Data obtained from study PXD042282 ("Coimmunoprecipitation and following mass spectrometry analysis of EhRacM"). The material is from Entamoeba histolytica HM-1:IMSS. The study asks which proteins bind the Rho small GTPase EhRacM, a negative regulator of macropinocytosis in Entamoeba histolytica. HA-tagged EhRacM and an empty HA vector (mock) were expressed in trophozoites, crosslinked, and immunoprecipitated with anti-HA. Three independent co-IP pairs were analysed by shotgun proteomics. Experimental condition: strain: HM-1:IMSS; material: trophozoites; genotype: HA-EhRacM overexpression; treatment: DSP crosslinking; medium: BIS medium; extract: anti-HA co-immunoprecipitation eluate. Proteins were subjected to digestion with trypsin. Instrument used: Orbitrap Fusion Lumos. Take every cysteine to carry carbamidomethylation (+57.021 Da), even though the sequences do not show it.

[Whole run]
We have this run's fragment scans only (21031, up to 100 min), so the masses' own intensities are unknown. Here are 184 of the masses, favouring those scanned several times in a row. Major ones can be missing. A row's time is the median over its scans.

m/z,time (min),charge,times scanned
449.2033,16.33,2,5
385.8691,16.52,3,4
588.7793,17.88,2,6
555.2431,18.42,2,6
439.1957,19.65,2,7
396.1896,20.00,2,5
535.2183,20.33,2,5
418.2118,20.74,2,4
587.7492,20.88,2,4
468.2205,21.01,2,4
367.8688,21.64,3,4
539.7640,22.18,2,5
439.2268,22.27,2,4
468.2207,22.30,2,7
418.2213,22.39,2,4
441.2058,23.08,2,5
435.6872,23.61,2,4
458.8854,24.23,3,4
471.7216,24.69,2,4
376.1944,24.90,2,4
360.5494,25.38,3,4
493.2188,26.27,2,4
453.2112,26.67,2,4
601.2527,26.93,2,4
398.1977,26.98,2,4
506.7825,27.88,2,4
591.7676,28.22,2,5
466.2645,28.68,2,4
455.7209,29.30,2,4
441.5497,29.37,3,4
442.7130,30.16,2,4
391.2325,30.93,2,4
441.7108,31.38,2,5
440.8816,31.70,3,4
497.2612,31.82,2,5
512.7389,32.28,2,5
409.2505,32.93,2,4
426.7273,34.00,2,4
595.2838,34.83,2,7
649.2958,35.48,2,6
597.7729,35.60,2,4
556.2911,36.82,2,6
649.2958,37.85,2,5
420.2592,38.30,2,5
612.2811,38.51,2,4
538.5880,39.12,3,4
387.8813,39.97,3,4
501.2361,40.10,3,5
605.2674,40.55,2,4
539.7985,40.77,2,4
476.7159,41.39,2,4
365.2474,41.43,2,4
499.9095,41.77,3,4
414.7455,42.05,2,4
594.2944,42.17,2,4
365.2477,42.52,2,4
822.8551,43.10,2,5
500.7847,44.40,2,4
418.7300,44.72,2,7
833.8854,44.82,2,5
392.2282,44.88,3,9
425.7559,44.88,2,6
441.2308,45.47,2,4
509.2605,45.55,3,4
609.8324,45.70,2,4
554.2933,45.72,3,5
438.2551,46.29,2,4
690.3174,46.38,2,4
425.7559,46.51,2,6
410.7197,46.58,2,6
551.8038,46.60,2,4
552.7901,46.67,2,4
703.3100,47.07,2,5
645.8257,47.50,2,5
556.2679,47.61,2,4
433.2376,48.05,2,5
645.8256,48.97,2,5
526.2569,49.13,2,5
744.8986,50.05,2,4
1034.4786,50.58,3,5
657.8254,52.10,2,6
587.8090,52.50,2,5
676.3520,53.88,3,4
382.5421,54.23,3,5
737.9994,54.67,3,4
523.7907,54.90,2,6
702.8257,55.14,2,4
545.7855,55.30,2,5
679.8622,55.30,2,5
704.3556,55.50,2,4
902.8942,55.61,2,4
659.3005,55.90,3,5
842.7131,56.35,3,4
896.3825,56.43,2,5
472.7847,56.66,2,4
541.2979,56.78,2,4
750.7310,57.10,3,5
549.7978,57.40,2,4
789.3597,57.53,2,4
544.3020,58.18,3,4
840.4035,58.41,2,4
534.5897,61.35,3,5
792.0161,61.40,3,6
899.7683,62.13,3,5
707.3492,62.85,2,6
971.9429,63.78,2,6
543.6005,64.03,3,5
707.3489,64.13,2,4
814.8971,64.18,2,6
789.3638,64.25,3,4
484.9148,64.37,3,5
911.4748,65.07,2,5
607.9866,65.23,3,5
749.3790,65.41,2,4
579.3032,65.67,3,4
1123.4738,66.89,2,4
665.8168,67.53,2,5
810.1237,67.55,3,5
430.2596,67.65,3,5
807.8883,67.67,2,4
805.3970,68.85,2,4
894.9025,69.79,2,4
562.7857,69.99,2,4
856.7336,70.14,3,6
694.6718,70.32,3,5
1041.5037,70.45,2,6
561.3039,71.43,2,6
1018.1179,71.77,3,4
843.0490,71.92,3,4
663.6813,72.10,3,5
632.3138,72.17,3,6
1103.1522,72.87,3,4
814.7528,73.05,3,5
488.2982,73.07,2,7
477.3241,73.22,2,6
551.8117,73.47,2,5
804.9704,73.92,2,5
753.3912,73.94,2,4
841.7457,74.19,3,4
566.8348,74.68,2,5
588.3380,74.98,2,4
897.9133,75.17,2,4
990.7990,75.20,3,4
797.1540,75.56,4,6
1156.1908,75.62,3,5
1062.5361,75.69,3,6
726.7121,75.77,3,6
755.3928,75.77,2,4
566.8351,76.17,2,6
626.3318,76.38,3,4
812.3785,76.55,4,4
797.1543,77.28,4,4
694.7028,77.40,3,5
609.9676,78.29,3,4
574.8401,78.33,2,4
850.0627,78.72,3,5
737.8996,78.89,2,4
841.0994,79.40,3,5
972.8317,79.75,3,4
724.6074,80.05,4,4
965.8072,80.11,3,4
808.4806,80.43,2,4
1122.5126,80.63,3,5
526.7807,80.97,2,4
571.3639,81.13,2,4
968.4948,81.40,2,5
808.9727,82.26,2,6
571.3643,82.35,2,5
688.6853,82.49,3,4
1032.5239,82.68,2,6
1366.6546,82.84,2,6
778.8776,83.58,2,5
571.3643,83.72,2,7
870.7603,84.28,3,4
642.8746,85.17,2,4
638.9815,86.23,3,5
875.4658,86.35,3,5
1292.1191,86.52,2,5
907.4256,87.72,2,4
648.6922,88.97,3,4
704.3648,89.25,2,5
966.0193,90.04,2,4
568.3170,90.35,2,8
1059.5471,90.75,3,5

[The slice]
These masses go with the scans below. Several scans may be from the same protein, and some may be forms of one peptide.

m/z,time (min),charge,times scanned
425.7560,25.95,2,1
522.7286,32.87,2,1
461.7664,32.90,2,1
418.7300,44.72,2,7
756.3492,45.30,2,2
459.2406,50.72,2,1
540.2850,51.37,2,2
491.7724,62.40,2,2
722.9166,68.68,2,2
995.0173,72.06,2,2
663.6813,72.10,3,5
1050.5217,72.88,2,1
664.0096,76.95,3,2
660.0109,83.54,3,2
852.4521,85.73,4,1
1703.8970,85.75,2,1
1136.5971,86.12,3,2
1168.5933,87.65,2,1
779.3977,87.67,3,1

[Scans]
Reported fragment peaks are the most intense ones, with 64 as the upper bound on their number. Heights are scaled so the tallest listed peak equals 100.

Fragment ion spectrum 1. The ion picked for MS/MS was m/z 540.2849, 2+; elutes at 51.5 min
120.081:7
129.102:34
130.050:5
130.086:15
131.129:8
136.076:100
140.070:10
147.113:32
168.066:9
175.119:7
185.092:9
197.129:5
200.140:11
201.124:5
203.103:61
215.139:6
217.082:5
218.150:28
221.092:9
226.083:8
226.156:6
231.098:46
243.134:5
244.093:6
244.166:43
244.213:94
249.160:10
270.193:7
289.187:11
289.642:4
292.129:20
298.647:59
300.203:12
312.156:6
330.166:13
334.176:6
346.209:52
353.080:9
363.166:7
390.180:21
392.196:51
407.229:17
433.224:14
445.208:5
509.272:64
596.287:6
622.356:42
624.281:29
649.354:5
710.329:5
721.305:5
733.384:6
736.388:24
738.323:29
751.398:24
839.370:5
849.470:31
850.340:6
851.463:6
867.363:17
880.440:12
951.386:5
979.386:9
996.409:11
Fragment ions: 129.102 = y1-H2O+ | 130.086 = y1-NH3+ | 136.076 = imm. Y | 147.113 = y1+ | 203.103 = a2+ | 226.156 = y2-H2O+ | 231.098 = b2+ | 244.166 = y2+ | 312.156 = internal ELS-H2O | 330.166 = internal ELS | 407.229 = y3+ | 649.354 = y5+ | 736.388 = y6+ | 849.470 = y7+
Suggested sequence: TELSEIYPK, near certain, 99%

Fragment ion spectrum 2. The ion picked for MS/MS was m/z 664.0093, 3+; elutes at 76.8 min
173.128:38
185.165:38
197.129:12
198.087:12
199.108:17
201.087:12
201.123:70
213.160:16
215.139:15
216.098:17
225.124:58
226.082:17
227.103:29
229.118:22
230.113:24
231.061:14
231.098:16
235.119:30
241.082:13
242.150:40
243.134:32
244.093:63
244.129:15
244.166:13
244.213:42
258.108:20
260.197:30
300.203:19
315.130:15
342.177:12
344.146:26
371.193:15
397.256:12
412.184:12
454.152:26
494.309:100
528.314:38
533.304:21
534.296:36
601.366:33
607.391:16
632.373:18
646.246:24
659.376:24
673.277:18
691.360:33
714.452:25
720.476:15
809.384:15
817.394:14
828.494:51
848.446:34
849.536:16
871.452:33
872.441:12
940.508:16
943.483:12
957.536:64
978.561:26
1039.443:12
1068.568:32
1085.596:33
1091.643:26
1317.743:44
Fragment ions: 216.098 = a2+ | 226.082 = b2-H2O+ | 244.093 = b2+ | 260.197 = y2+ | 315.130 = b3+ | 397.256 = y3+ | 494.309 = y4+ | 607.391 = y5+ | 659.376 = y11++ | 673.277 = b6+ | 720.476 = y6+ | 978.561 = y8+ | 1091.643 = y9+ | 1317.743 = y11+
Suggested sequence: N(+0.98)QAETQPELEELLPHIK, very likely, 90% / NQ(+0.98)AETQPELEELLPHIK, long shot, 5%

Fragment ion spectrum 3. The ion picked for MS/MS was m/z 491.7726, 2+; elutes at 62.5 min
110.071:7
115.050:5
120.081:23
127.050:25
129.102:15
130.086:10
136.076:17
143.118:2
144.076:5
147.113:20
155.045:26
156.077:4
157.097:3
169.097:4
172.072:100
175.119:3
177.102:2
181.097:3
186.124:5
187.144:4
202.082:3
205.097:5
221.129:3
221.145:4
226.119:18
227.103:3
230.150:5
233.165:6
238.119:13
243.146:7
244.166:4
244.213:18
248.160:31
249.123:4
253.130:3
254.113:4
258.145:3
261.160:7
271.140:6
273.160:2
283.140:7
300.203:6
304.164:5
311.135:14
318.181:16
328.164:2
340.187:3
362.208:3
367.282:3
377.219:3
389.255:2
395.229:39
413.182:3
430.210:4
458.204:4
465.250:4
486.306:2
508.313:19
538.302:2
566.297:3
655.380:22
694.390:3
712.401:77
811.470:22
Fragment ions: 120.081 = imm. F | 129.102 = y1-H2O+ | 130.086 = y1-NH3+ | 144.076 = a2+ | 147.113 = y1+ | 155.045 = b2-NH3+ | 157.097 = internal VG | 172.072 = b2+ | 177.102 = internal GF-CO | 205.097 = internal GF | 221.129 = internal FT-CO | 230.150 = y2-H2O+ | 233.165 = internal FI-CO | 243.146 = a3+ | 248.160 = y2+ | 249.123 = internal FT | 253.130 = b3-H2O+ | 254.113 = b3-NH3+ | 261.160 = internal FI | 271.140 = b3+ | 304.164 = internal VGF | 311.135 = b4-NH3+ | 318.181 = internal GFI | 328.164 = b4+ | 362.208 = internal IFT | 377.219 = y3-H2O+ | 395.229 = y3+ | 458.204 = b5-NH3+ | 465.250 = internal GFIF | 508.313 = y4+ | 655.380 = y5+ | 694.390 = y6-H2O+ | 712.401 = y6+ | 811.470 = y7+
Suggested sequence: GNVGFIFTK, near certain, 99%

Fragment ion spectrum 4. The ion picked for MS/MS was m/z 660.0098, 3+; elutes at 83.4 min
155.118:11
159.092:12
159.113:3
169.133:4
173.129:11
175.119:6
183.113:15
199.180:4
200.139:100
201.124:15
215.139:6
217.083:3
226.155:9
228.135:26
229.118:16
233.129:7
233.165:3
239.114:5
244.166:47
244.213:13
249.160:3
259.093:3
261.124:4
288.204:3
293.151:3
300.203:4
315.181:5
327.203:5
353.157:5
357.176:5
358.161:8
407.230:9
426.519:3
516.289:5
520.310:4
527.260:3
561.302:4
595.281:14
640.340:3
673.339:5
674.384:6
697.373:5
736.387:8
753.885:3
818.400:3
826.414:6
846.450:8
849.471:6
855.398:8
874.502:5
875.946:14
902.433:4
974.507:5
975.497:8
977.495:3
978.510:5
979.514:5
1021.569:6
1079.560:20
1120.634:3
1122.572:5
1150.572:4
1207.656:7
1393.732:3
Compared with scan 1, the neutral mass is about 898.45 Da heavier. Recurring here: scan 1's y2+, y3+, y6+ and y7+.
Fragment ions: 159.092 = imm. W | 173.129 = internal LS-CO | 183.113 = internal LS-H2O | 200.139 = a2+ | 201.124 = internal LS | 217.083 = internal SE | 226.155 = y2-H2O+ | 228.135 = b2+ | 229.118 = internal VE | 233.129 = internal YP-CO | 244.166 = y2+ | 259.093 = internal EE | 261.124 = internal YP | 315.181 = internal WK | 327.203 = b3+ | 358.161 = internal VEE | 407.230 = y3+ | 520.310 = y4+ | 697.373 = y11++ | 736.387 = y6+ | 826.414 = y13++ | 849.471 = y7+ | 875.946 = y14++ | 978.510 = y8+ | 979.514 = y8+ M+1 | 1079.560 = y9+ | 1207.656 = y10+ | 1393.732 = y11+
Suggested sequence: NIVEEWKTELSEIYPK, near certain, 99%

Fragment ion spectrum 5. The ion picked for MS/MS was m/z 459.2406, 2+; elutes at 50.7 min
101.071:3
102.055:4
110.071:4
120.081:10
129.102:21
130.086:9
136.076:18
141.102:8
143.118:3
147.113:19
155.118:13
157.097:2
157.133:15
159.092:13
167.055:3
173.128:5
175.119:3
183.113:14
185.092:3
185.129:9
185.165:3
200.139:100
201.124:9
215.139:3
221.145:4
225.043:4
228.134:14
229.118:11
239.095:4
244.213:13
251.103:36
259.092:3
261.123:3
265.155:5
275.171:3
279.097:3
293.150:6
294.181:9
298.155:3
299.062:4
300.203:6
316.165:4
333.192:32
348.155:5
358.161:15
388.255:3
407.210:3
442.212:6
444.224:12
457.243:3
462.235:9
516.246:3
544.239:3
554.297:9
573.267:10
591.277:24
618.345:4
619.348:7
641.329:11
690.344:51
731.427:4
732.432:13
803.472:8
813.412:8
Against scan 4, the neutral mass is about 1060.54 Da lighter. The peaks in common include scan 4's b2+. Shifted by that mass: scan 4's y10+ to 147.113 (y1+ here), y11+ to 333.192 (y2+ here).
Fragment ions: 102.055 = imm. E | 129.102 = y1-H2O+ | 130.086 = y1-NH3+ | 147.113 = y1+ | 159.092 = imm. W | 200.139 = a2+ | 201.124 = internal VE-CO | 228.134 = b2+ | 229.118 = internal VE | 259.092 = internal EE | 316.165 = y2-NH3+ | 333.192 = y2+ | 358.161 = internal VEE | 444.224 = y3-H2O+ | 462.235 = y3+ | 544.239 = internal VEEW | 573.267 = y4-H2O+ | 591.277 = y4+ | 690.344 = y5+
Suggested sequence: NIVEEWK, near certain, 99%

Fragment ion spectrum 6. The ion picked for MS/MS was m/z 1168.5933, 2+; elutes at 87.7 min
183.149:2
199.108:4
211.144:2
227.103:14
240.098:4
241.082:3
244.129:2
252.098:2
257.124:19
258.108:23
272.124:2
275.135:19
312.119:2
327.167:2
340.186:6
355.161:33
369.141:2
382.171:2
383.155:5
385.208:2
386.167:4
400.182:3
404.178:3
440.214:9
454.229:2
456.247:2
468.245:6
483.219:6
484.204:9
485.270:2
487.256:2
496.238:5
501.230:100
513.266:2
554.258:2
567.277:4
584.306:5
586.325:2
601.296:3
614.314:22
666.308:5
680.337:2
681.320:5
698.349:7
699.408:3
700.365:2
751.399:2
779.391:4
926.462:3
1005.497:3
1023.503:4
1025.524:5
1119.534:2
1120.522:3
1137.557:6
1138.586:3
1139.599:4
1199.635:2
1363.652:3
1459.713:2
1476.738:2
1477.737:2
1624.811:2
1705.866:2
Fragment ions: 183.149 = internal PL-CO | 199.108 = internal PE-CO | 211.144 = internal PL | 227.103 = internal PE | 257.124 = y2-H2O+ | 258.108 = y2-NH3+ | 272.124 = internal AEA | 275.135 = y2+ | 312.119 = b3-NH3+ | 340.186 = internal PEL | 355.161 = internal PEQ | 382.171 = b4-H2O+ | 383.155 = b4-NH3+ | 385.208 = internal AEAL | 386.167 = y3-H2O+ | 400.182 = b4+ | 404.178 = y3+ | 440.214 = internal NPLD | 454.229 = internal NPEL | 468.245 = internal LPEQ | 483.219 = y4-H2O+ | 484.204 = y4-NH3+ | 485.270 = a5+ | 487.256 = internal PELF | 496.238 = b5-NH3+ | 501.230 = y4+ | 513.266 = b5+ | 567.277 = b6-NH3+ | 584.306 = b6+ | 586.325 = internal PELFV | 614.314 = y5+ | 666.308 = internal PLDNPE | 680.337 = b7-H2O+ | 681.320 = b7-NH3+ | 698.349 = b7+ | 699.408 = internal PELFVL | 1005.497 = b10-H2O+ | 1023.503 = b10+ | 1119.534 = b11-H2O+ | 1120.522 = b11-NH3+ | 1137.557 = b11+ | 1199.635 = y10+ | 1363.652 = b13+ | 1459.713 = b14-NH3+ | 1476.738 = b14+ | 1477.737 = b14+ M+1 | 1705.866 = b16-NH3+
Suggested sequence: QAEALANPLDNPELFVLPEQQ, near certain, 99%

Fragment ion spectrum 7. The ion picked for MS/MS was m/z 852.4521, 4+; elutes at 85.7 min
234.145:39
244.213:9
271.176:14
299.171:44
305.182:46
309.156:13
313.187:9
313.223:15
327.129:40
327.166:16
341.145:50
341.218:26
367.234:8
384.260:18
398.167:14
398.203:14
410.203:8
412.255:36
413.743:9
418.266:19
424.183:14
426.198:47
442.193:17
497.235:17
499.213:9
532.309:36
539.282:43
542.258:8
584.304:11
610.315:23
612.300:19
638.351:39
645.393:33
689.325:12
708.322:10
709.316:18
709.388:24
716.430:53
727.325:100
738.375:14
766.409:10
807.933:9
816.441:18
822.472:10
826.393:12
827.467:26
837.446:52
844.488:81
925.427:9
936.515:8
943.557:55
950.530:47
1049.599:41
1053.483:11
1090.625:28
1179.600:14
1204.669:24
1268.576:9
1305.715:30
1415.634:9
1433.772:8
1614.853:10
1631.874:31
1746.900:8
Fragment ions: 234.145 = y2+ | 299.171 = internal VQA | 305.182 = y3+ | 309.156 = internal PTQ-H2O | 313.187 = internal QAL | 313.223 = a4+ | 327.129 = internal PND | 327.166 = internal PTQ | 341.145 = internal PAGD | 341.218 = b4+ | 384.260 = a5+ | 398.167 = internal APND | 412.255 = b5+ | 413.743 = y8-H2O++ | 418.266 = y4+ | 426.198 = internal PNDV | 442.193 = internal DPTQ | 499.213 = internal PAGDTG | 532.309 = y5+ | 539.282 = internal PNDVI | 542.258 = internal PTQTN | 638.351 = internal PNDVIV | 645.393 = y6+ | 689.325 = internal PTQTNF | 716.430 = y7+ | 738.375 = b8+ | 807.933 = y15-NH3++ | 816.441 = y15++ | 827.467 = y8-NH3+ | 837.446 = b9+ | 844.488 = y8+ | 943.557 = y9+ | 950.530 = b10+ | 1049.599 = b11+ | 1090.625 = y10+ | 1179.600 = y23++ | 1204.669 = y11+ | 1305.715 = y12+ | 1433.772 = y13+ | 1614.853 = y15-NH3+ | 1631.874 = y15+ | 1746.900 = y16+
Suggested sequence: AGVIAPNDVIVPAGDTGLDPTQTNFVQALNIASK, near certain, 99%

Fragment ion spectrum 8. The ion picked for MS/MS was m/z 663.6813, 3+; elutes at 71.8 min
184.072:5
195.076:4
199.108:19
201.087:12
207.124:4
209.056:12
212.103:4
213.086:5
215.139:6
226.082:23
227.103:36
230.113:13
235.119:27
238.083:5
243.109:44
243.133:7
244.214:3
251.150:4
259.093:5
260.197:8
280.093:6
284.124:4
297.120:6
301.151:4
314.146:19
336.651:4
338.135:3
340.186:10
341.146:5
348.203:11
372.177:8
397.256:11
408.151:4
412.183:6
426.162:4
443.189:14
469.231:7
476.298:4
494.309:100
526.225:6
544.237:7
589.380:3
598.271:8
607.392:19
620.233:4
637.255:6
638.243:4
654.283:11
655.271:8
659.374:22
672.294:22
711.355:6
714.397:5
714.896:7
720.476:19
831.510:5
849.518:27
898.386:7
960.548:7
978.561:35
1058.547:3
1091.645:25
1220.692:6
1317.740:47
Against scan 2, the neutral mass is about 0.98 Da lighter. Shared peaks include scan 2's y3+, y4+, y5+, y6+, y8+, y9+, y11+ and y11++. Shifted by that mass: that scan's b2+ to 243.109, b3+ to 314.146, b6+ to 672.294.
Fragment ions: 199.108 = internal PE-CO | 201.087 = internal AE | 207.124 = internal PH-CO | 212.103 = internal TQ-H2O | 215.139 = internal EL-CO | 226.082 = b2-NH3+ | 227.103 = internal PE | 230.113 = internal TQ | 235.119 = internal PH | 243.109 = b2+ | 243.133 = internal EL | 251.150 = internal HI | 259.093 = internal EE | 260.197 = y2+ | 297.120 = b3-NH3+ | 314.146 = b3+ | 340.186 = internal PEL | 348.203 = internal LPH | 372.177 = internal ELE | 397.256 = y3+ | 426.162 = b4-NH3+ | 443.189 = b4+ | 469.231 = internal PELE | 476.298 = y4-H2O+ | 494.309 = y4+ | 526.225 = b5-H2O+ | 544.237 = b5+ | 598.271 = internal PELEE | 607.392 = y5+ | 654.283 = b6-H2O+ | 655.271 = b6-NH3+ | 659.374 = y11++ | 672.294 = b6+ | 711.355 = internal PELEEL | 714.397 = y12-H2O++ | 714.896 = y12-NH3++ | 720.476 = y6+ | 831.510 = y7-H2O+ | 849.518 = y7+ | 898.386 = b8+ | 960.548 = y8-H2O+ | 978.561 = y8+ | 1091.645 = y9+ | 1220.692 = y10+ | 1317.740 = y11+
Suggested sequence: NQAETQPELEELLPHIK, near certain, 99%

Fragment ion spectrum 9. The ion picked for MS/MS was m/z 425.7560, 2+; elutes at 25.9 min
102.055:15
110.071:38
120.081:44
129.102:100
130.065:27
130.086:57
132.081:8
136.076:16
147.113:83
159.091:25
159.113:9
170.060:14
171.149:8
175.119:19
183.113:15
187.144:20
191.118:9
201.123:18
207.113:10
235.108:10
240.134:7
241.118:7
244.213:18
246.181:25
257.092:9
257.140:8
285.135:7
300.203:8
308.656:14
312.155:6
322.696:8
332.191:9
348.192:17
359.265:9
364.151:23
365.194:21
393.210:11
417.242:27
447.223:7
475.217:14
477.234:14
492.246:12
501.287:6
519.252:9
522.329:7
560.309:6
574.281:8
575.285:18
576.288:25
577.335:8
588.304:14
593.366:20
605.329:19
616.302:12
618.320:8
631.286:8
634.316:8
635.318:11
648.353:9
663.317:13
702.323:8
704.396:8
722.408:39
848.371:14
Fragment ions: 102.055 = imm. E | 129.102 = y1-H2O+ | 130.086 = y1-NH3+ | 136.076 = imm. Y | 147.113 = y1+ | 240.134 = b2-H2O+ | 241.118 = b2-NH3+ | 246.181 = y2+ | 312.155 = b3-NH3+ | 348.192 = internal AYL | 359.265 = y3+ | 364.151 = internal EAY | 417.242 = p-NH3++ | 475.217 = b4-NH3+ | 477.234 = internal EAYL | 492.246 = b4+ | 522.329 = y4+ | 577.335 = a5+ | 588.304 = b5-NH3+ | 593.366 = y5+ | 605.329 = b5+ | 704.396 = b6+ | 722.408 = y6+
Suggested sequence: KEAYLVK, near certain, 99%

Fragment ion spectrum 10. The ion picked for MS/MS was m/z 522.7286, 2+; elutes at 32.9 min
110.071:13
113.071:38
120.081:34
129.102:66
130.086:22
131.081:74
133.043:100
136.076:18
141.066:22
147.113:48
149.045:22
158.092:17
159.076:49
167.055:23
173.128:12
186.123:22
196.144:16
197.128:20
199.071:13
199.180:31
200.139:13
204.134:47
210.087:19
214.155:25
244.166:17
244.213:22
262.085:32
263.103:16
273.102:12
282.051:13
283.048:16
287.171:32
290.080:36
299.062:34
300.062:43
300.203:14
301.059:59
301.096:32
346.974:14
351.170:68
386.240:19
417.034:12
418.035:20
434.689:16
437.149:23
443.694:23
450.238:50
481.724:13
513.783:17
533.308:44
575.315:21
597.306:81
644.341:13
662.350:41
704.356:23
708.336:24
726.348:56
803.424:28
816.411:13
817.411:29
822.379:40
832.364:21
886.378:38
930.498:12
Fragment ions: 120.081 = imm. F | 129.102 = y1-H2O+ | 130.086 = y1-NH3+ | 131.081 = a2+ | 133.043 = imm. C(cam) | 141.066 = b2-H2O+ | 147.113 = y1+ | 159.076 = b2+ | 186.123 = y2-H2O+ | 204.134 = y2+ | 287.171 = y3-CH4SO+ | 301.096 = b3-H2O+ | 351.170 = y3+ | 386.240 = y4-CH4SO+ | 434.689 = y7-H2O++ | 437.149 = internal CEF | 443.694 = y7++ | 450.238 = y4+ | 533.308 = y5-CH4SO+ | 597.306 = y5+ | 662.350 = y6-CH4SO+ | 708.336 = y6-H2O+ | 726.348 = y6+ | 822.379 = y7-CH4SO+ | 886.378 = y7+
Suggested sequence: GTCEFVM(+15.99)GK, near certain, 99%

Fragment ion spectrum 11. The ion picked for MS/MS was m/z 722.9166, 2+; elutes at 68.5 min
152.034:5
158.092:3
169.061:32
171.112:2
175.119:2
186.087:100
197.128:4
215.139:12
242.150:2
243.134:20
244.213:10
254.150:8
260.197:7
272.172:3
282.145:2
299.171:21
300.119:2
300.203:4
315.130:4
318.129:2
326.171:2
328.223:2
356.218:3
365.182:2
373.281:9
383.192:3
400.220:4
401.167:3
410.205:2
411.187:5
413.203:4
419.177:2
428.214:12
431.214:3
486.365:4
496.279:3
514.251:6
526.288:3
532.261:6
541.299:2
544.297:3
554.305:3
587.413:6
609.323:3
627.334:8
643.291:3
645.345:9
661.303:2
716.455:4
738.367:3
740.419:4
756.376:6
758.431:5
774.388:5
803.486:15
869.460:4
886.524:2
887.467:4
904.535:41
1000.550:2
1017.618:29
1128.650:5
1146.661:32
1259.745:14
Fragment ions: 158.092 = a2+ | 169.061 = b2-NH3+ | 186.087 = b2+ | 197.128 = internal IT-H2O | 215.139 = internal IT | 242.150 = internal QI | 243.134 = internal IE | 260.197 = y2+ | 282.145 = b3-NH3+ | 299.171 = b3+ | 300.119 = internal TSE-H2O | 318.129 = internal TSE | 328.223 = internal TLL | 356.218 = internal IEI | 373.281 = y3+ | 400.220 = a4+ | 410.205 = b4-H2O+ | 411.187 = b4-NH3+ | 419.177 = internal TSET | 428.214 = b4+ | 431.214 = internal EITS | 486.365 = y4+ | 541.299 = b5+ | 587.413 = y5+ | 716.455 = y6+ | 803.486 = y7+ | 886.524 = y8-H2O+ | 904.535 = y8+ | 1017.618 = y9+ | 1128.650 = y10-H2O+ | 1146.661 = y10+ | 1259.745 = y11+
Suggested sequence: GQIEITSETLLIK, near certain, 99%

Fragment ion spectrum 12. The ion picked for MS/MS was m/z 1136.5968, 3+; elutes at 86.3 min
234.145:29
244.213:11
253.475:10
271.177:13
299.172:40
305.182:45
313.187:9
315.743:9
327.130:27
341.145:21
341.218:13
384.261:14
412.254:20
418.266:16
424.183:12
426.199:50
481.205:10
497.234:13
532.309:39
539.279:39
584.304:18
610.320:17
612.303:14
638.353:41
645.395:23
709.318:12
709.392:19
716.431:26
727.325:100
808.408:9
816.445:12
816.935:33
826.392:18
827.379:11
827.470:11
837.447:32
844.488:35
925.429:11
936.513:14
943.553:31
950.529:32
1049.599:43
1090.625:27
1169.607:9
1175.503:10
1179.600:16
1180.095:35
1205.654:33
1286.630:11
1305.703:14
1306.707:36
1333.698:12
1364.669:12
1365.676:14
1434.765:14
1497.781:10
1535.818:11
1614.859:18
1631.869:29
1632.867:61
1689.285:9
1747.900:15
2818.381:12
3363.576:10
Compared with scan 7, this peptide measures about 0.99 Da heavier. Recurring here: that scan's y3+, y4+, y5+, y6+, y7+, y8+, y9+ and y10+. Moved by the same mass, divided by the ion's charge: scan 7's y11+ to 1205.654, y12+ to 1306.707, y13+ to 1434.765, y15+ to 1632.867, y15++ to 816.935.
Fragment ions: 234.145 = y2+ | 299.172 = internal VQA | 305.182 = y3+ | 313.187 = internal QAL | 327.130 = internal PND | 341.145 = internal PAGD | 341.218 = b4+ | 384.261 = a5+ | 412.254 = b5+ | 418.266 = y4+ | 426.199 = internal PNDV | 532.309 = y5+ | 539.279 = internal PNDVI | 638.353 = internal PNDVIV | 645.395 = y6+ | 716.431 = y7+ | 816.935 = y15++ | 827.470 = y8-NH3+ | 837.447 = b9+ | 844.488 = y8+ | 943.553 = y9+ | 950.529 = b10+ | 1049.599 = b11+ | 1090.625 = y10+ | 1180.095 = y23++ | 1205.654 = y11+ | 1306.707 = y12+ | 1434.765 = y13+ | 1535.818 = y14+ | 1614.859 = y15-H2O+ | 1632.867 = y15+ | 1747.900 = y16+
Suggested sequence: AGVIAPNDVIVPAGDTGLDPTQTN(+0.98)FVQALNIASK, near certain, 99%

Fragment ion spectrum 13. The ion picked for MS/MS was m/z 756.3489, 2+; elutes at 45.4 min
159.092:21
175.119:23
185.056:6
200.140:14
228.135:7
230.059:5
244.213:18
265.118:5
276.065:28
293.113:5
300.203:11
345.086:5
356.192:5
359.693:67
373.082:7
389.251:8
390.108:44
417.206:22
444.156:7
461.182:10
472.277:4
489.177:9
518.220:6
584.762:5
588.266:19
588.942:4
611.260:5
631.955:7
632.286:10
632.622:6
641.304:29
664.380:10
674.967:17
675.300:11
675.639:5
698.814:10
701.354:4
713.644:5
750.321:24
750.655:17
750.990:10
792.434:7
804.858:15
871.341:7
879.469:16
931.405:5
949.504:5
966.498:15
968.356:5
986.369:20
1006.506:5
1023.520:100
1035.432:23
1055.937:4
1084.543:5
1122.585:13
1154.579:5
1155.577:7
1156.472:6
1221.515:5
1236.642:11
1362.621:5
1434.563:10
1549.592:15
Fragment ions: 175.119 = y1+ | 276.065 = b2+ | 373.082 = b3-NH3+ | 389.251 = y3+ | 390.108 = b3+ | 461.182 = a4+ | 489.177 = b4+ | 664.380 = y5+ | 792.434 = y6+ | 879.469 = y7+ | 966.498 = y8+ | 1006.506 = y9-NH3+ | 1023.520 = y9+ | 1122.585 = y10+ | 1236.642 = y11+
Suggested sequence: CDNVGSSQFQTIR, near certain, 99%

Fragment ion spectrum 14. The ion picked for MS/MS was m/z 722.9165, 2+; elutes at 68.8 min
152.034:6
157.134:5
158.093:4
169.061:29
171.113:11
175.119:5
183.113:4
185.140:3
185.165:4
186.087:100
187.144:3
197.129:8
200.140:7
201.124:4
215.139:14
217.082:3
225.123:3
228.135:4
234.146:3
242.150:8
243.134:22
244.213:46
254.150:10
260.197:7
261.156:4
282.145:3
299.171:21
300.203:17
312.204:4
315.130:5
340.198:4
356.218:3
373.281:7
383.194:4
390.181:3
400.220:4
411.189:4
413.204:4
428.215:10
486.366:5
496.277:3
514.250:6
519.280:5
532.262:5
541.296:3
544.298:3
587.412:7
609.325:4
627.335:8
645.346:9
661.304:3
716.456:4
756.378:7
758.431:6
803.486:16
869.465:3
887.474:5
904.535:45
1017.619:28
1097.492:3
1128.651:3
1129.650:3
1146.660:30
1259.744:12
Same precursor as scan 11 and at about the same time. Shared peaks include that scan's y4+, y5+, y6+, y7+, y8+, y9+, y10+ and y11+.
Fragment ions: 158.093 = a2+ | 169.061 = b2-NH3+ | 186.087 = b2+ | 187.144 = internal IT-CO | 197.129 = internal IT-H2O | 215.139 = internal IT | 217.082 = internal SE | 225.123 = internal IE-H2O | 242.150 = internal QI | 243.134 = internal IE | 260.197 = y2+ | 282.145 = b3-NH3+ | 299.171 = b3+ | 356.218 = internal IEI | 373.281 = y3+ | 400.220 = a4+ | 411.189 = b4-NH3+ | 428.215 = b4+ | 486.366 = y4+ | 541.296 = b5+ | 587.412 = y5+ | 716.456 = y6+ | 803.486 = y7+ | 904.535 = y8+ | 1017.619 = y9+ | 1128.651 = y10-H2O+ | 1129.650 = y10-H2O+ M+1 | 1146.660 = y10+ | 1259.744 = y11+
Suggested sequence: GQIEITSETLLIK, near certain, 99%

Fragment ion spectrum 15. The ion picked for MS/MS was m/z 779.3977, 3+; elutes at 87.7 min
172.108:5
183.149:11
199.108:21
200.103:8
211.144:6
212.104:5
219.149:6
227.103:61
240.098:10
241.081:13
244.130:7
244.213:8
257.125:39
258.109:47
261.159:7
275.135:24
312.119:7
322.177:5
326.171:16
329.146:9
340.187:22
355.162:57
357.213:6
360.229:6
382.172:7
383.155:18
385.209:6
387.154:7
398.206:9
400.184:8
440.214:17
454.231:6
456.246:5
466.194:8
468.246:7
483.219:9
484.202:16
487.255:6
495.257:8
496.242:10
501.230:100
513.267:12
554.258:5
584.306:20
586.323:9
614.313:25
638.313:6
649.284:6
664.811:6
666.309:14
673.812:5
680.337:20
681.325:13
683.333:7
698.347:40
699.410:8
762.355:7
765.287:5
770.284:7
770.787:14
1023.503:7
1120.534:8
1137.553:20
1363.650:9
Same neutral mass as scan 6, at another charge and at about the same time. Recurring here: that scan's b6+, b7+, b10+, b11+, b13+, y2+, y4+ and y5+.
Fragment ions: 172.108 = a2+ | 183.149 = internal PL-CO | 199.108 = internal PE-CO | 200.103 = b2+ | 211.144 = internal PL | 212.104 = internal NP | 227.103 = internal PE | 257.125 = y2-H2O+ | 258.109 = y2-NH3+ | 261.159 = internal LF | 275.135 = y2+ | 312.119 = b3-NH3+ | 322.177 = internal PEL-H2O | 326.171 = internal PLD | 329.146 = b3+ | 340.187 = internal PEL | 355.162 = internal PEQ | 360.229 = internal LFV | 382.172 = b4-H2O+ | 383.155 = b4-NH3+ | 385.209 = internal AEAL | 387.154 = y3-NH3+ | 400.184 = b4+ | 440.214 = internal NPLD | 454.231 = internal NPEL | 468.246 = internal LPEQ | 483.219 = y4-H2O+ | 484.202 = y4-NH3+ | 487.255 = internal PELF | 495.257 = b5-H2O+ | 496.242 = b5-NH3+ | 501.230 = y4+ | 513.267 = b5+ | 584.306 = b6+ | 586.323 = internal PELFV | 614.313 = y5+ | 666.309 = internal PLDNPE | 680.337 = b7-H2O+ | 681.325 = b7-NH3+ | 698.347 = b7+ | 699.410 = internal PELFVL | 1023.503 = b10+ | 1120.534 = b11-NH3+ | 1137.553 = b11+ | 1363.650 = b13+
Suggested sequence: QAEALANPLDNPELFVLPEQQ, near certain, 99%

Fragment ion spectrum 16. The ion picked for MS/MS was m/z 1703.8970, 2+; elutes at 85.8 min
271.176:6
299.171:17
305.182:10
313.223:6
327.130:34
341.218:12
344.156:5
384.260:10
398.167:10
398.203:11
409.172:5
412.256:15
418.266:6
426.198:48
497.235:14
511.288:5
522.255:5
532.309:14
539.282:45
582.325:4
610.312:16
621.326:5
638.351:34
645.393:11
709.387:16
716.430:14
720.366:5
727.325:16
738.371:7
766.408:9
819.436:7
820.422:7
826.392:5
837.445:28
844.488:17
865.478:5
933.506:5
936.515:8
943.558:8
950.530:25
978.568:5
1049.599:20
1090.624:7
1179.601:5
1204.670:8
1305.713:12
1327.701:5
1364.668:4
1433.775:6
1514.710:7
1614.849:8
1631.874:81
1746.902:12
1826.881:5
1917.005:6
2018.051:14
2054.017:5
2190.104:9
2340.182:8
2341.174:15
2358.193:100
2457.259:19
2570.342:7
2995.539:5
Same neutral mass as scan 7, in a different charge state and at about the same time. Shared peaks include that scan's y9+, y10+, y11+, y12+, y13+, y15+, y16+ and y23++.
Fragment ions: 299.171 = internal VQA | 305.182 = y3+ | 313.223 = a4+ | 327.130 = internal PND | 341.218 = b4+ | 344.156 = internal QTN | 384.260 = a5+ | 398.167 = internal APND | 412.256 = b5+ | 418.266 = y4+ | 426.198 = internal PNDV | 532.309 = y5+ | 539.282 = internal PNDVI | 638.351 = internal PNDVIV | 645.393 = y6+ | 716.430 = y7+ | 720.366 = b8-H2O+ | 738.371 = b8+ | 819.436 = b9-H2O+ | 820.422 = b9-NH3+ | 837.445 = b9+ | 844.488 = y8+ | 933.506 = b10-NH3+ | 943.558 = y9+ | 950.530 = b10+ | 1049.599 = b11+ | 1090.624 = y10+ | 1179.601 = y23++ | 1204.670 = y11+ | 1305.713 = y12+ | 1433.775 = y13+ | 1614.849 = y15-NH3+ | 1631.874 = y15+ | 1746.902 = y16+ | 1917.005 = y18+ | 2018.051 = y19+ | 2190.104 = y21+ | 2340.182 = y23-H2O+ | 2341.174 = y23-NH3+ | 2358.193 = y23+ | 2457.259 = y24+ | 2570.342 = y25+ | 2995.539 = y29+
Suggested sequence: AGVIAPNDVIVPAGDTGLDPTQTNFVQALNIASK, near certain, 99%

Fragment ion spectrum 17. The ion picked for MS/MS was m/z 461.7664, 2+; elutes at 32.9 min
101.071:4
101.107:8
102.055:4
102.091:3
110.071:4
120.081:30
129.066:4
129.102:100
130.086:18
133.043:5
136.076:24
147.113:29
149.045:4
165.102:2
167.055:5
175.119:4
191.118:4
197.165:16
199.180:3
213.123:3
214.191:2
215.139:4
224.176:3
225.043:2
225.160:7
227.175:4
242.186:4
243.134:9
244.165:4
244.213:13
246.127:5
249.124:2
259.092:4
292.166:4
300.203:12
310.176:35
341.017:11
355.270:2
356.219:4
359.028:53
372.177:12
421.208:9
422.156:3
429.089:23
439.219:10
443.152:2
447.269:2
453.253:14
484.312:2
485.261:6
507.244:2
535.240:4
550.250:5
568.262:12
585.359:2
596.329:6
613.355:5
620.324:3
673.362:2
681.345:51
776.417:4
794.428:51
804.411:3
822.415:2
Fragment ions: 101.107 = a1+ | 102.055 = imm. E | 129.102 = y1-H2O+ | 130.086 = y1-NH3+ | 136.076 = imm. Y | 147.113 = y1+ | 199.180 = internal LL-CO | 214.191 = a2+ | 215.139 = internal LE-CO | 224.176 = b2-H2O+ | 225.160 = b2-NH3+ | 227.175 = internal LL | 242.186 = b2+ | 243.134 = internal LE | 259.092 = internal EE | 292.166 = y2-H2O+ | 310.176 = y2+ | 355.270 = b3+ | 356.219 = internal LLE | 372.177 = internal LEE | 421.208 = y3-H2O+ | 422.156 = internal EEY | 439.219 = y3+ | 453.253 = p-NH3++ | 484.312 = b4+ | 485.261 = internal LLEE | 535.240 = internal LEEY | 550.250 = y4-H2O+ | 568.262 = y4+ | 585.359 = a5+ | 596.329 = b5-NH3+ | 613.355 = b5+ | 681.345 = y5+ | 776.417 = b6+ | 794.428 = y6+
Suggested sequence: KLLEEYK, near certain, 98%

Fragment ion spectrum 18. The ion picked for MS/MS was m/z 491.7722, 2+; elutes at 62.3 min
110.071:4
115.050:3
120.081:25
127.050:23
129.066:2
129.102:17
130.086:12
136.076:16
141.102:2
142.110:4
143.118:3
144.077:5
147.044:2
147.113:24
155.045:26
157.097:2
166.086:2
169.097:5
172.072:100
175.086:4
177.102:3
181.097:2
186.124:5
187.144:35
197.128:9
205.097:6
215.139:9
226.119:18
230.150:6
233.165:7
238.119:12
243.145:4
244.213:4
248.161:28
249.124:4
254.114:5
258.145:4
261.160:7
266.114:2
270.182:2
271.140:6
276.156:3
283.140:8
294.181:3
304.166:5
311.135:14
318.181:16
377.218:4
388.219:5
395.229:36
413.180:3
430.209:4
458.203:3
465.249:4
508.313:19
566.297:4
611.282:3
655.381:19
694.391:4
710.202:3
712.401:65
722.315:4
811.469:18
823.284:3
Same precursor as scan 3 and at about the same time. The peaks in common include scan 3's b3+, y1+, y2+, y3+, y4+, y5+, y6+ and y7+.
Fragment ions: 120.081 = imm. F | 129.102 = y1-H2O+ | 130.086 = y1-NH3+ | 144.077 = a2+ | 147.113 = y1+ | 155.045 = b2-NH3+ | 157.097 = internal VG | 172.072 = b2+ | 177.102 = internal GF-CO | 205.097 = internal GF | 230.150 = y2-H2O+ | 233.165 = internal FI-CO | 243.145 = a3+ | 248.161 = y2+ | 249.124 = internal FT | 254.114 = b3-NH3+ | 261.160 = internal FI | 271.140 = b3+ | 304.166 = internal VGF | 311.135 = b4-NH3+ | 318.181 = internal GFI | 377.218 = y3-H2O+ | 395.229 = y3+ | 458.203 = b5-NH3+ | 465.249 = internal GFIF | 508.313 = y4+ | 655.381 = y5+ | 694.391 = y6-H2O+ | 712.401 = y6+ | 811.469 = y7+
Suggested sequence: GNVGFIFTK, near certain, 99%

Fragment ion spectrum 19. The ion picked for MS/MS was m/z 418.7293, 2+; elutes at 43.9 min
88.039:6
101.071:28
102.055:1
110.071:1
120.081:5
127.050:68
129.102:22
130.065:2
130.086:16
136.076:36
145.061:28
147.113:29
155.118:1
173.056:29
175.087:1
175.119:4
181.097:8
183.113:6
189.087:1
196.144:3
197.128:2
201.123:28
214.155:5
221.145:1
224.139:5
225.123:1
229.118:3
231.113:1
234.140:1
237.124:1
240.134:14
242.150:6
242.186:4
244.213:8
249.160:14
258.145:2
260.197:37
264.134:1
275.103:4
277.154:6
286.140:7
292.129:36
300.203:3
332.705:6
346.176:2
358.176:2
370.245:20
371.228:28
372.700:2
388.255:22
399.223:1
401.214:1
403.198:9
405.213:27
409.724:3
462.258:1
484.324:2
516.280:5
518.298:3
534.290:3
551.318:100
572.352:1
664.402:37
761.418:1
Fragment ions: 88.039 = imm. D | 101.071 = imm. Q | 129.102 = y1-H2O+ | 130.086 = y1-NH3+ | 136.076 = imm. Y | 145.061 = a2+ | 147.113 = y1+ | 173.056 = b2+ | 201.123 = internal DL-CO | 214.155 = internal QL-CO | 229.118 = internal DL | 242.150 = internal QL | 242.186 = y2-H2O+ | 249.160 = internal LY-CO | 258.145 = a3+ | 260.197 = y2+ | 264.134 = internal YQ-CO | 277.154 = internal LY | 286.140 = b3+ | 292.129 = internal YQ | 332.705 = y5++ | 370.245 = y3-H2O+ | 371.228 = y3-NH3+ | 388.255 = y3+ | 405.213 = internal LYQ | 409.724 = p-H2O++ | 518.298 = internal LYQL | 534.290 = y4-NH3+ | 551.318 = y4+ | 664.402 = y5+ | 761.418 = y6-H2O+
Suggested sequence: GDLYQLK, near certain, 99%

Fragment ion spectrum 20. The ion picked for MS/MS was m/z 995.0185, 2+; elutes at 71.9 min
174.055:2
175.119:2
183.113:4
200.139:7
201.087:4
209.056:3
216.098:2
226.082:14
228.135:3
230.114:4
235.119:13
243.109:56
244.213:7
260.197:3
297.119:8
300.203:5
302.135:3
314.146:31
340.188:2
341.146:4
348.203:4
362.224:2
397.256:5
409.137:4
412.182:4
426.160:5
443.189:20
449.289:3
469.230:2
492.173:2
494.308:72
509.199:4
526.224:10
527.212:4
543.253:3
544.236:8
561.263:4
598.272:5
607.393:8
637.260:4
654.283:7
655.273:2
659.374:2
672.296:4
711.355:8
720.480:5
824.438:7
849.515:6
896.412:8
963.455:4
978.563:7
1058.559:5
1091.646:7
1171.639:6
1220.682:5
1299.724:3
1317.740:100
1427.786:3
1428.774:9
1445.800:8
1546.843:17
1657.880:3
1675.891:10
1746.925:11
Same neutral mass as scan 8, in a different charge state and at about the same time. Recurring here: scan 8's y5+, y6+, y7+, y8+, y9+, y10+, y11+ and y11++.
Fragment ions: 201.087 = internal AE | 226.082 = b2-NH3+ | 230.114 = internal TQ | 235.119 = internal PH | 243.109 = b2+ | 260.197 = y2+ | 297.119 = b3-NH3+ | 302.135 = internal AET | 314.146 = b3+ | 340.188 = internal PEL | 348.203 = internal LPH | 397.256 = y3+ | 426.160 = b4-NH3+ | 443.189 = b4+ | 469.230 = internal PELE | 494.308 = y4+ | 526.224 = b5-H2O+ | 527.212 = b5-NH3+ | 544.236 = b5+ | 598.272 = internal PELEE | 607.393 = y5+ | 654.283 = b6-H2O+ | 655.273 = b6-NH3+ | 659.374 = y11++ | 672.296 = b6+ | 711.355 = internal PELEEL | 720.480 = y6+ | 849.515 = y7+ | 978.563 = y8+ | 1091.646 = y9+ | 1220.682 = y10+ | 1299.724 = y11-H2O+ | 1317.740 = y11+ | 1427.786 = y12-H2O+ | 1428.774 = y12-NH3+ | 1445.800 = y12+ | 1546.843 = y13+ | 1657.880 = y14-H2O+ | 1675.891 = y14+ | 1746.925 = y15+
Suggested sequence: NQAETQPELEELLPHIK, near certain, 99%

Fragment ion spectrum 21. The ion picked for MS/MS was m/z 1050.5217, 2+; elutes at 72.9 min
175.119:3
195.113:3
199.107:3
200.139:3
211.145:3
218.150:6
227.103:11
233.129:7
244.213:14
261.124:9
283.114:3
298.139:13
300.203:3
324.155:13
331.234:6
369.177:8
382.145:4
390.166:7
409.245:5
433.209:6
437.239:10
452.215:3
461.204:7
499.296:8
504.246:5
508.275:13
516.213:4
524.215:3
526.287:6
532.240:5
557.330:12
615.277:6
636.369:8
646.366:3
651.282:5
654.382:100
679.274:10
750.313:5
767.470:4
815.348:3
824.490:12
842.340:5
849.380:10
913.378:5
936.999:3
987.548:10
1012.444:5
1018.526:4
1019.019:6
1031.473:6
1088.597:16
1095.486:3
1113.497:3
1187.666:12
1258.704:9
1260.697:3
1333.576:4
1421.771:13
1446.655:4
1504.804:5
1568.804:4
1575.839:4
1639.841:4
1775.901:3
Fragment ions: 195.113 = internal PP | 199.107 = internal PE-CO | 200.139 = y2-H2O+ | 211.145 = internal LP | 218.150 = y2+ | 227.103 = internal PE | 233.129 = a2+ | 261.124 = b2+ | 298.139 = internal PEA | 324.155 = internal PPE | 331.234 = y3+ | 369.177 = internal PEAA | 382.145 = internal AM(+15.99)Y | 390.166 = b3+ | 433.209 = a4+ | 437.239 = internal LPPE | 461.204 = b4+ | 504.246 = a5+ | 508.275 = internal PPELA | 516.213 = internal PEAAM(+15.99) | 532.240 = b5+ | 557.330 = y5+ | 615.277 = b6-CH4SO+ | 636.369 = y6-H2O+ | 651.282 = a6+ | 654.382 = y6+ | 679.274 = b6+ | 767.470 = y7+ | 824.490 = y8+ | 842.340 = b7+ | 849.380 = b8-CH4SO+ | 913.378 = b8+ | 987.548 = y9+ | 1012.444 = b9+ | 1018.526 = p-CH4SO++ | 1019.019 = p-CH4SO++ M+1 | 1088.597 = y10+ | 1095.486 = b10-H2O+ | 1113.497 = b10+ | 1187.666 = y11+ | 1258.704 = y12+ | 1333.576 = b12+ | 1421.771 = y13+ | 1446.655 = b13+ | 1504.804 = y14-CH4SO+ | 1568.804 = y14+ | 1575.839 = y15-CH4SO+ | 1639.841 = y15+
Suggested sequence: YPEAAM(+15.99)YAVTYGLPPELAK, near certain, 99%

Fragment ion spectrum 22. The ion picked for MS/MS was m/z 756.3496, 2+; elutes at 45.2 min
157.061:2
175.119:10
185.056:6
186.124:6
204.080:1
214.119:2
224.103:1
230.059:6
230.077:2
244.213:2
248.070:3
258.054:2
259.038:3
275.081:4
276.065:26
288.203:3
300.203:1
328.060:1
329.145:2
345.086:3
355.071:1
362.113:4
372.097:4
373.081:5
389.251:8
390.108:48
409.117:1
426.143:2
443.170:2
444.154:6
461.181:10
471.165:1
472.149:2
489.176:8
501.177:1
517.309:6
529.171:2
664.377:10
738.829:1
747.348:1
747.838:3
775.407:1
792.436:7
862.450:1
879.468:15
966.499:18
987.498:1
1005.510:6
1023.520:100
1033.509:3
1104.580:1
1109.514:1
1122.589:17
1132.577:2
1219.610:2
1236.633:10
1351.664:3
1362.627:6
Same precursor as scan 13 and at about the same time. Shared peaks include scan 13's y3+, y5+, y6+, y7+, y8+, y9+, y10+ and y11+.
Fragment ions: 175.119 = y1+ | 186.124 = internal NV-CO | 214.119 = internal NV | 230.077 = internal DN | 248.070 = a2+ | 258.054 = b2-H2O+ | 276.065 = b2+ | 288.203 = y2+ | 329.145 = internal DNV | 362.113 = a3+ | 372.097 = b3-H2O+ | 373.081 = b3-NH3+ | 389.251 = y3+ | 390.108 = b3+ | 461.181 = a4+ | 471.165 = b4-H2O+ | 472.149 = b4-NH3+ | 489.176 = b4+ | 517.309 = y4+ | 529.171 = b5-NH3+ | 664.377 = y5+ | 747.348 = p-H2O++ | 747.838 = p-NH3++ | 775.407 = y6-NH3+ | 792.436 = y6+ | 879.468 = y7+ | 966.499 = y8+ | 1005.510 = y9-H2O+ | 1023.520 = y9+ | 1104.580 = y10-H2O+ | 1122.589 = y10+ | 1219.610 = y11-NH3+ | 1236.633 = y11+ | 1351.664 = y12+
Suggested sequence: CDNVGSSQFQTIR, near certain, 99%

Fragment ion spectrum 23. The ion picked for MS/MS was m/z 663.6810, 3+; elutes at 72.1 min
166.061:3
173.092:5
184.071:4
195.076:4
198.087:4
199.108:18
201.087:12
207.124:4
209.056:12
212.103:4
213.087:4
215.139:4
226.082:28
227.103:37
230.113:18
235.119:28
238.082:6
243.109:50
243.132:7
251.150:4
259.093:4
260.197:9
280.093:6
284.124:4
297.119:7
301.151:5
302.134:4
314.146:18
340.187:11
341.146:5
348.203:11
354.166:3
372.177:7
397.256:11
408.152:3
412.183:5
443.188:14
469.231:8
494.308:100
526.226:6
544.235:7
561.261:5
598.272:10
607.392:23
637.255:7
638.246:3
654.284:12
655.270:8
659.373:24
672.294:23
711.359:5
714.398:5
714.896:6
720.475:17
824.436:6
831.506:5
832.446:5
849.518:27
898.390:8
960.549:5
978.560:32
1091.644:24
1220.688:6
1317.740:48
Same precursor as scan 8 and at about the same time. Recurring here: scan 8's y5+, y6+, y7+, y8+, y9+, y10+, y11+ and y11++.
Fragment ions: 173.092 = internal AE-CO | 199.108 = internal PE-CO | 201.087 = internal AE | 207.124 = internal PH-CO | 212.103 = internal TQ-H2O | 215.139 = internal EL-CO | 226.082 = b2-NH3+ | 227.103 = internal PE | 230.113 = internal TQ | 235.119 = internal PH | 243.109 = b2+ | 243.132 = internal EL | 251.150 = internal HI | 259.093 = internal EE | 260.197 = y2+ | 284.124 = internal AET-H2O | 297.119 = b3-NH3+ | 302.134 = internal AET | 314.146 = b3+ | 340.187 = internal PEL | 348.203 = internal LPH | 354.166 = internal ELE-H2O | 372.177 = internal ELE | 397.256 = y3+ | 443.188 = b4+ | 469.231 = internal PELE | 494.308 = y4+ | 526.226 = b5-H2O+ | 544.235 = b5+ | 598.272 = internal PELEE | 607.392 = y5+ | 654.284 = b6-H2O+ | 655.270 = b6-NH3+ | 659.373 = y11++ | 672.294 = b6+ | 711.359 = internal PELEEL | 714.398 = y12-H2O++ | 714.896 = y12-NH3++ | 720.475 = y6+ | 831.506 = y7-H2O+ | 849.518 = y7+ | 898.390 = b8+ | 960.549 = y8-H2O+ | 978.560 = y8+ | 1091.644 = y9+ | 1220.688 = y10+ | 1317.740 = y11+
Suggested sequence: NQAETQPELEELLPHIK, near certain, 99%

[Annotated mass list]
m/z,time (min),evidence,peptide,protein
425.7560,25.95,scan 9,KEAYLVK,60S acidic ribosomal protein P0 (B1N2Z3)
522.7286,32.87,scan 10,GTCEFVM(+15.99)GK,60S acidic ribosomal protein P0 (B1N2Z3)
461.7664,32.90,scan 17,KLLEEYK,60S acidic ribosomal protein P0 (B1N2Z3)
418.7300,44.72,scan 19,GDLYQLK,60S acidic ribosomal protein P0 (B1N2Z3)
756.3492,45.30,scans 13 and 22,CDNVGSSQFQTIR,60S acidic ribosomal protein P0 (B1N2Z3)
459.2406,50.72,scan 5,NIVEEWK,Coatomer subunit beta' (A0A8U0WQ02)
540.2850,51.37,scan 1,TELSEIYPK,Coatomer subunit beta' (A0A8U0WQ02)
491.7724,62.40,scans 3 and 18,GNVGFIFTK,60S acidic ribosomal protein P0 (B1N2Z3)
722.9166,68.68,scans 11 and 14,GQIEITSETLLIK,60S acidic ribosomal protein P0 (B1N2Z3)
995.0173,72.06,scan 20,NQAETQPELEELLPHIK,60S acidic ribosomal protein P0 (B1N2Z3)
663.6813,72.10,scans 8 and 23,NQAETQPELEELLPHIK,60S acidic ribosomal protein P0 (B1N2Z3)
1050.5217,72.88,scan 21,YPEAAM(+15.99)YAVTYGLPPELAK,Coatomer subunit beta' (A0A8U0WQ02)
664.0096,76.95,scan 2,N(+0.98)QAETQPELEELLPHIK (site uncertain),60S acidic ribosomal protein P0 (B1N2Z3)
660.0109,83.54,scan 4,NIVEEWKTELSEIYPK,Coatomer subunit beta' (A0A8U0WQ02)
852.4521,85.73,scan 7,AGVIAPNDVIVPAGDTGLDPTQTNFVQALNIASK,60S acidic ribosomal protein P0 (B1N2Z3)
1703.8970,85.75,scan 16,AGVIAPNDVIVPAGDTGLDPTQTNFVQALNIASK,60S acidic ribosomal protein P0 (B1N2Z3)
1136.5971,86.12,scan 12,AGVIAPNDVIVPAGDTGLDPTQTN(+0.98)FVQALNIASK,60S acidic ribosomal protein P0 (B1N2Z3)
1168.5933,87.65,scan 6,QAEALANPLDNPELFVLPEQQ,Coatomer subunit beta' (A0A8U0WQ02)
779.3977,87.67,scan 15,QAEALANPLDNPELFVLPEQQ,Coatomer subunit beta' (A0A8U0WQ02)

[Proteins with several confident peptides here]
- Scans 1, 4, 5, 6, 15 and 21: 5 peptides of Coatomer subunit beta' (EHI_004590, A0A8U0WQ02). These scans cover residues 745-800 of its 800 residues.
- Scans 2, 3, 7, 8, 9, 10, 11, 12, 13, 14, 16, 17, 18, 19, 20, 22 and 23: 9 peptides of 60S acidic ribosomal protein P0 (EHI_090400, B1N2Z3). These scans cover residues 17-23, 26-32, 39-51, 56-64, 74-106, 120-153 and 157-169 of its 316 residues.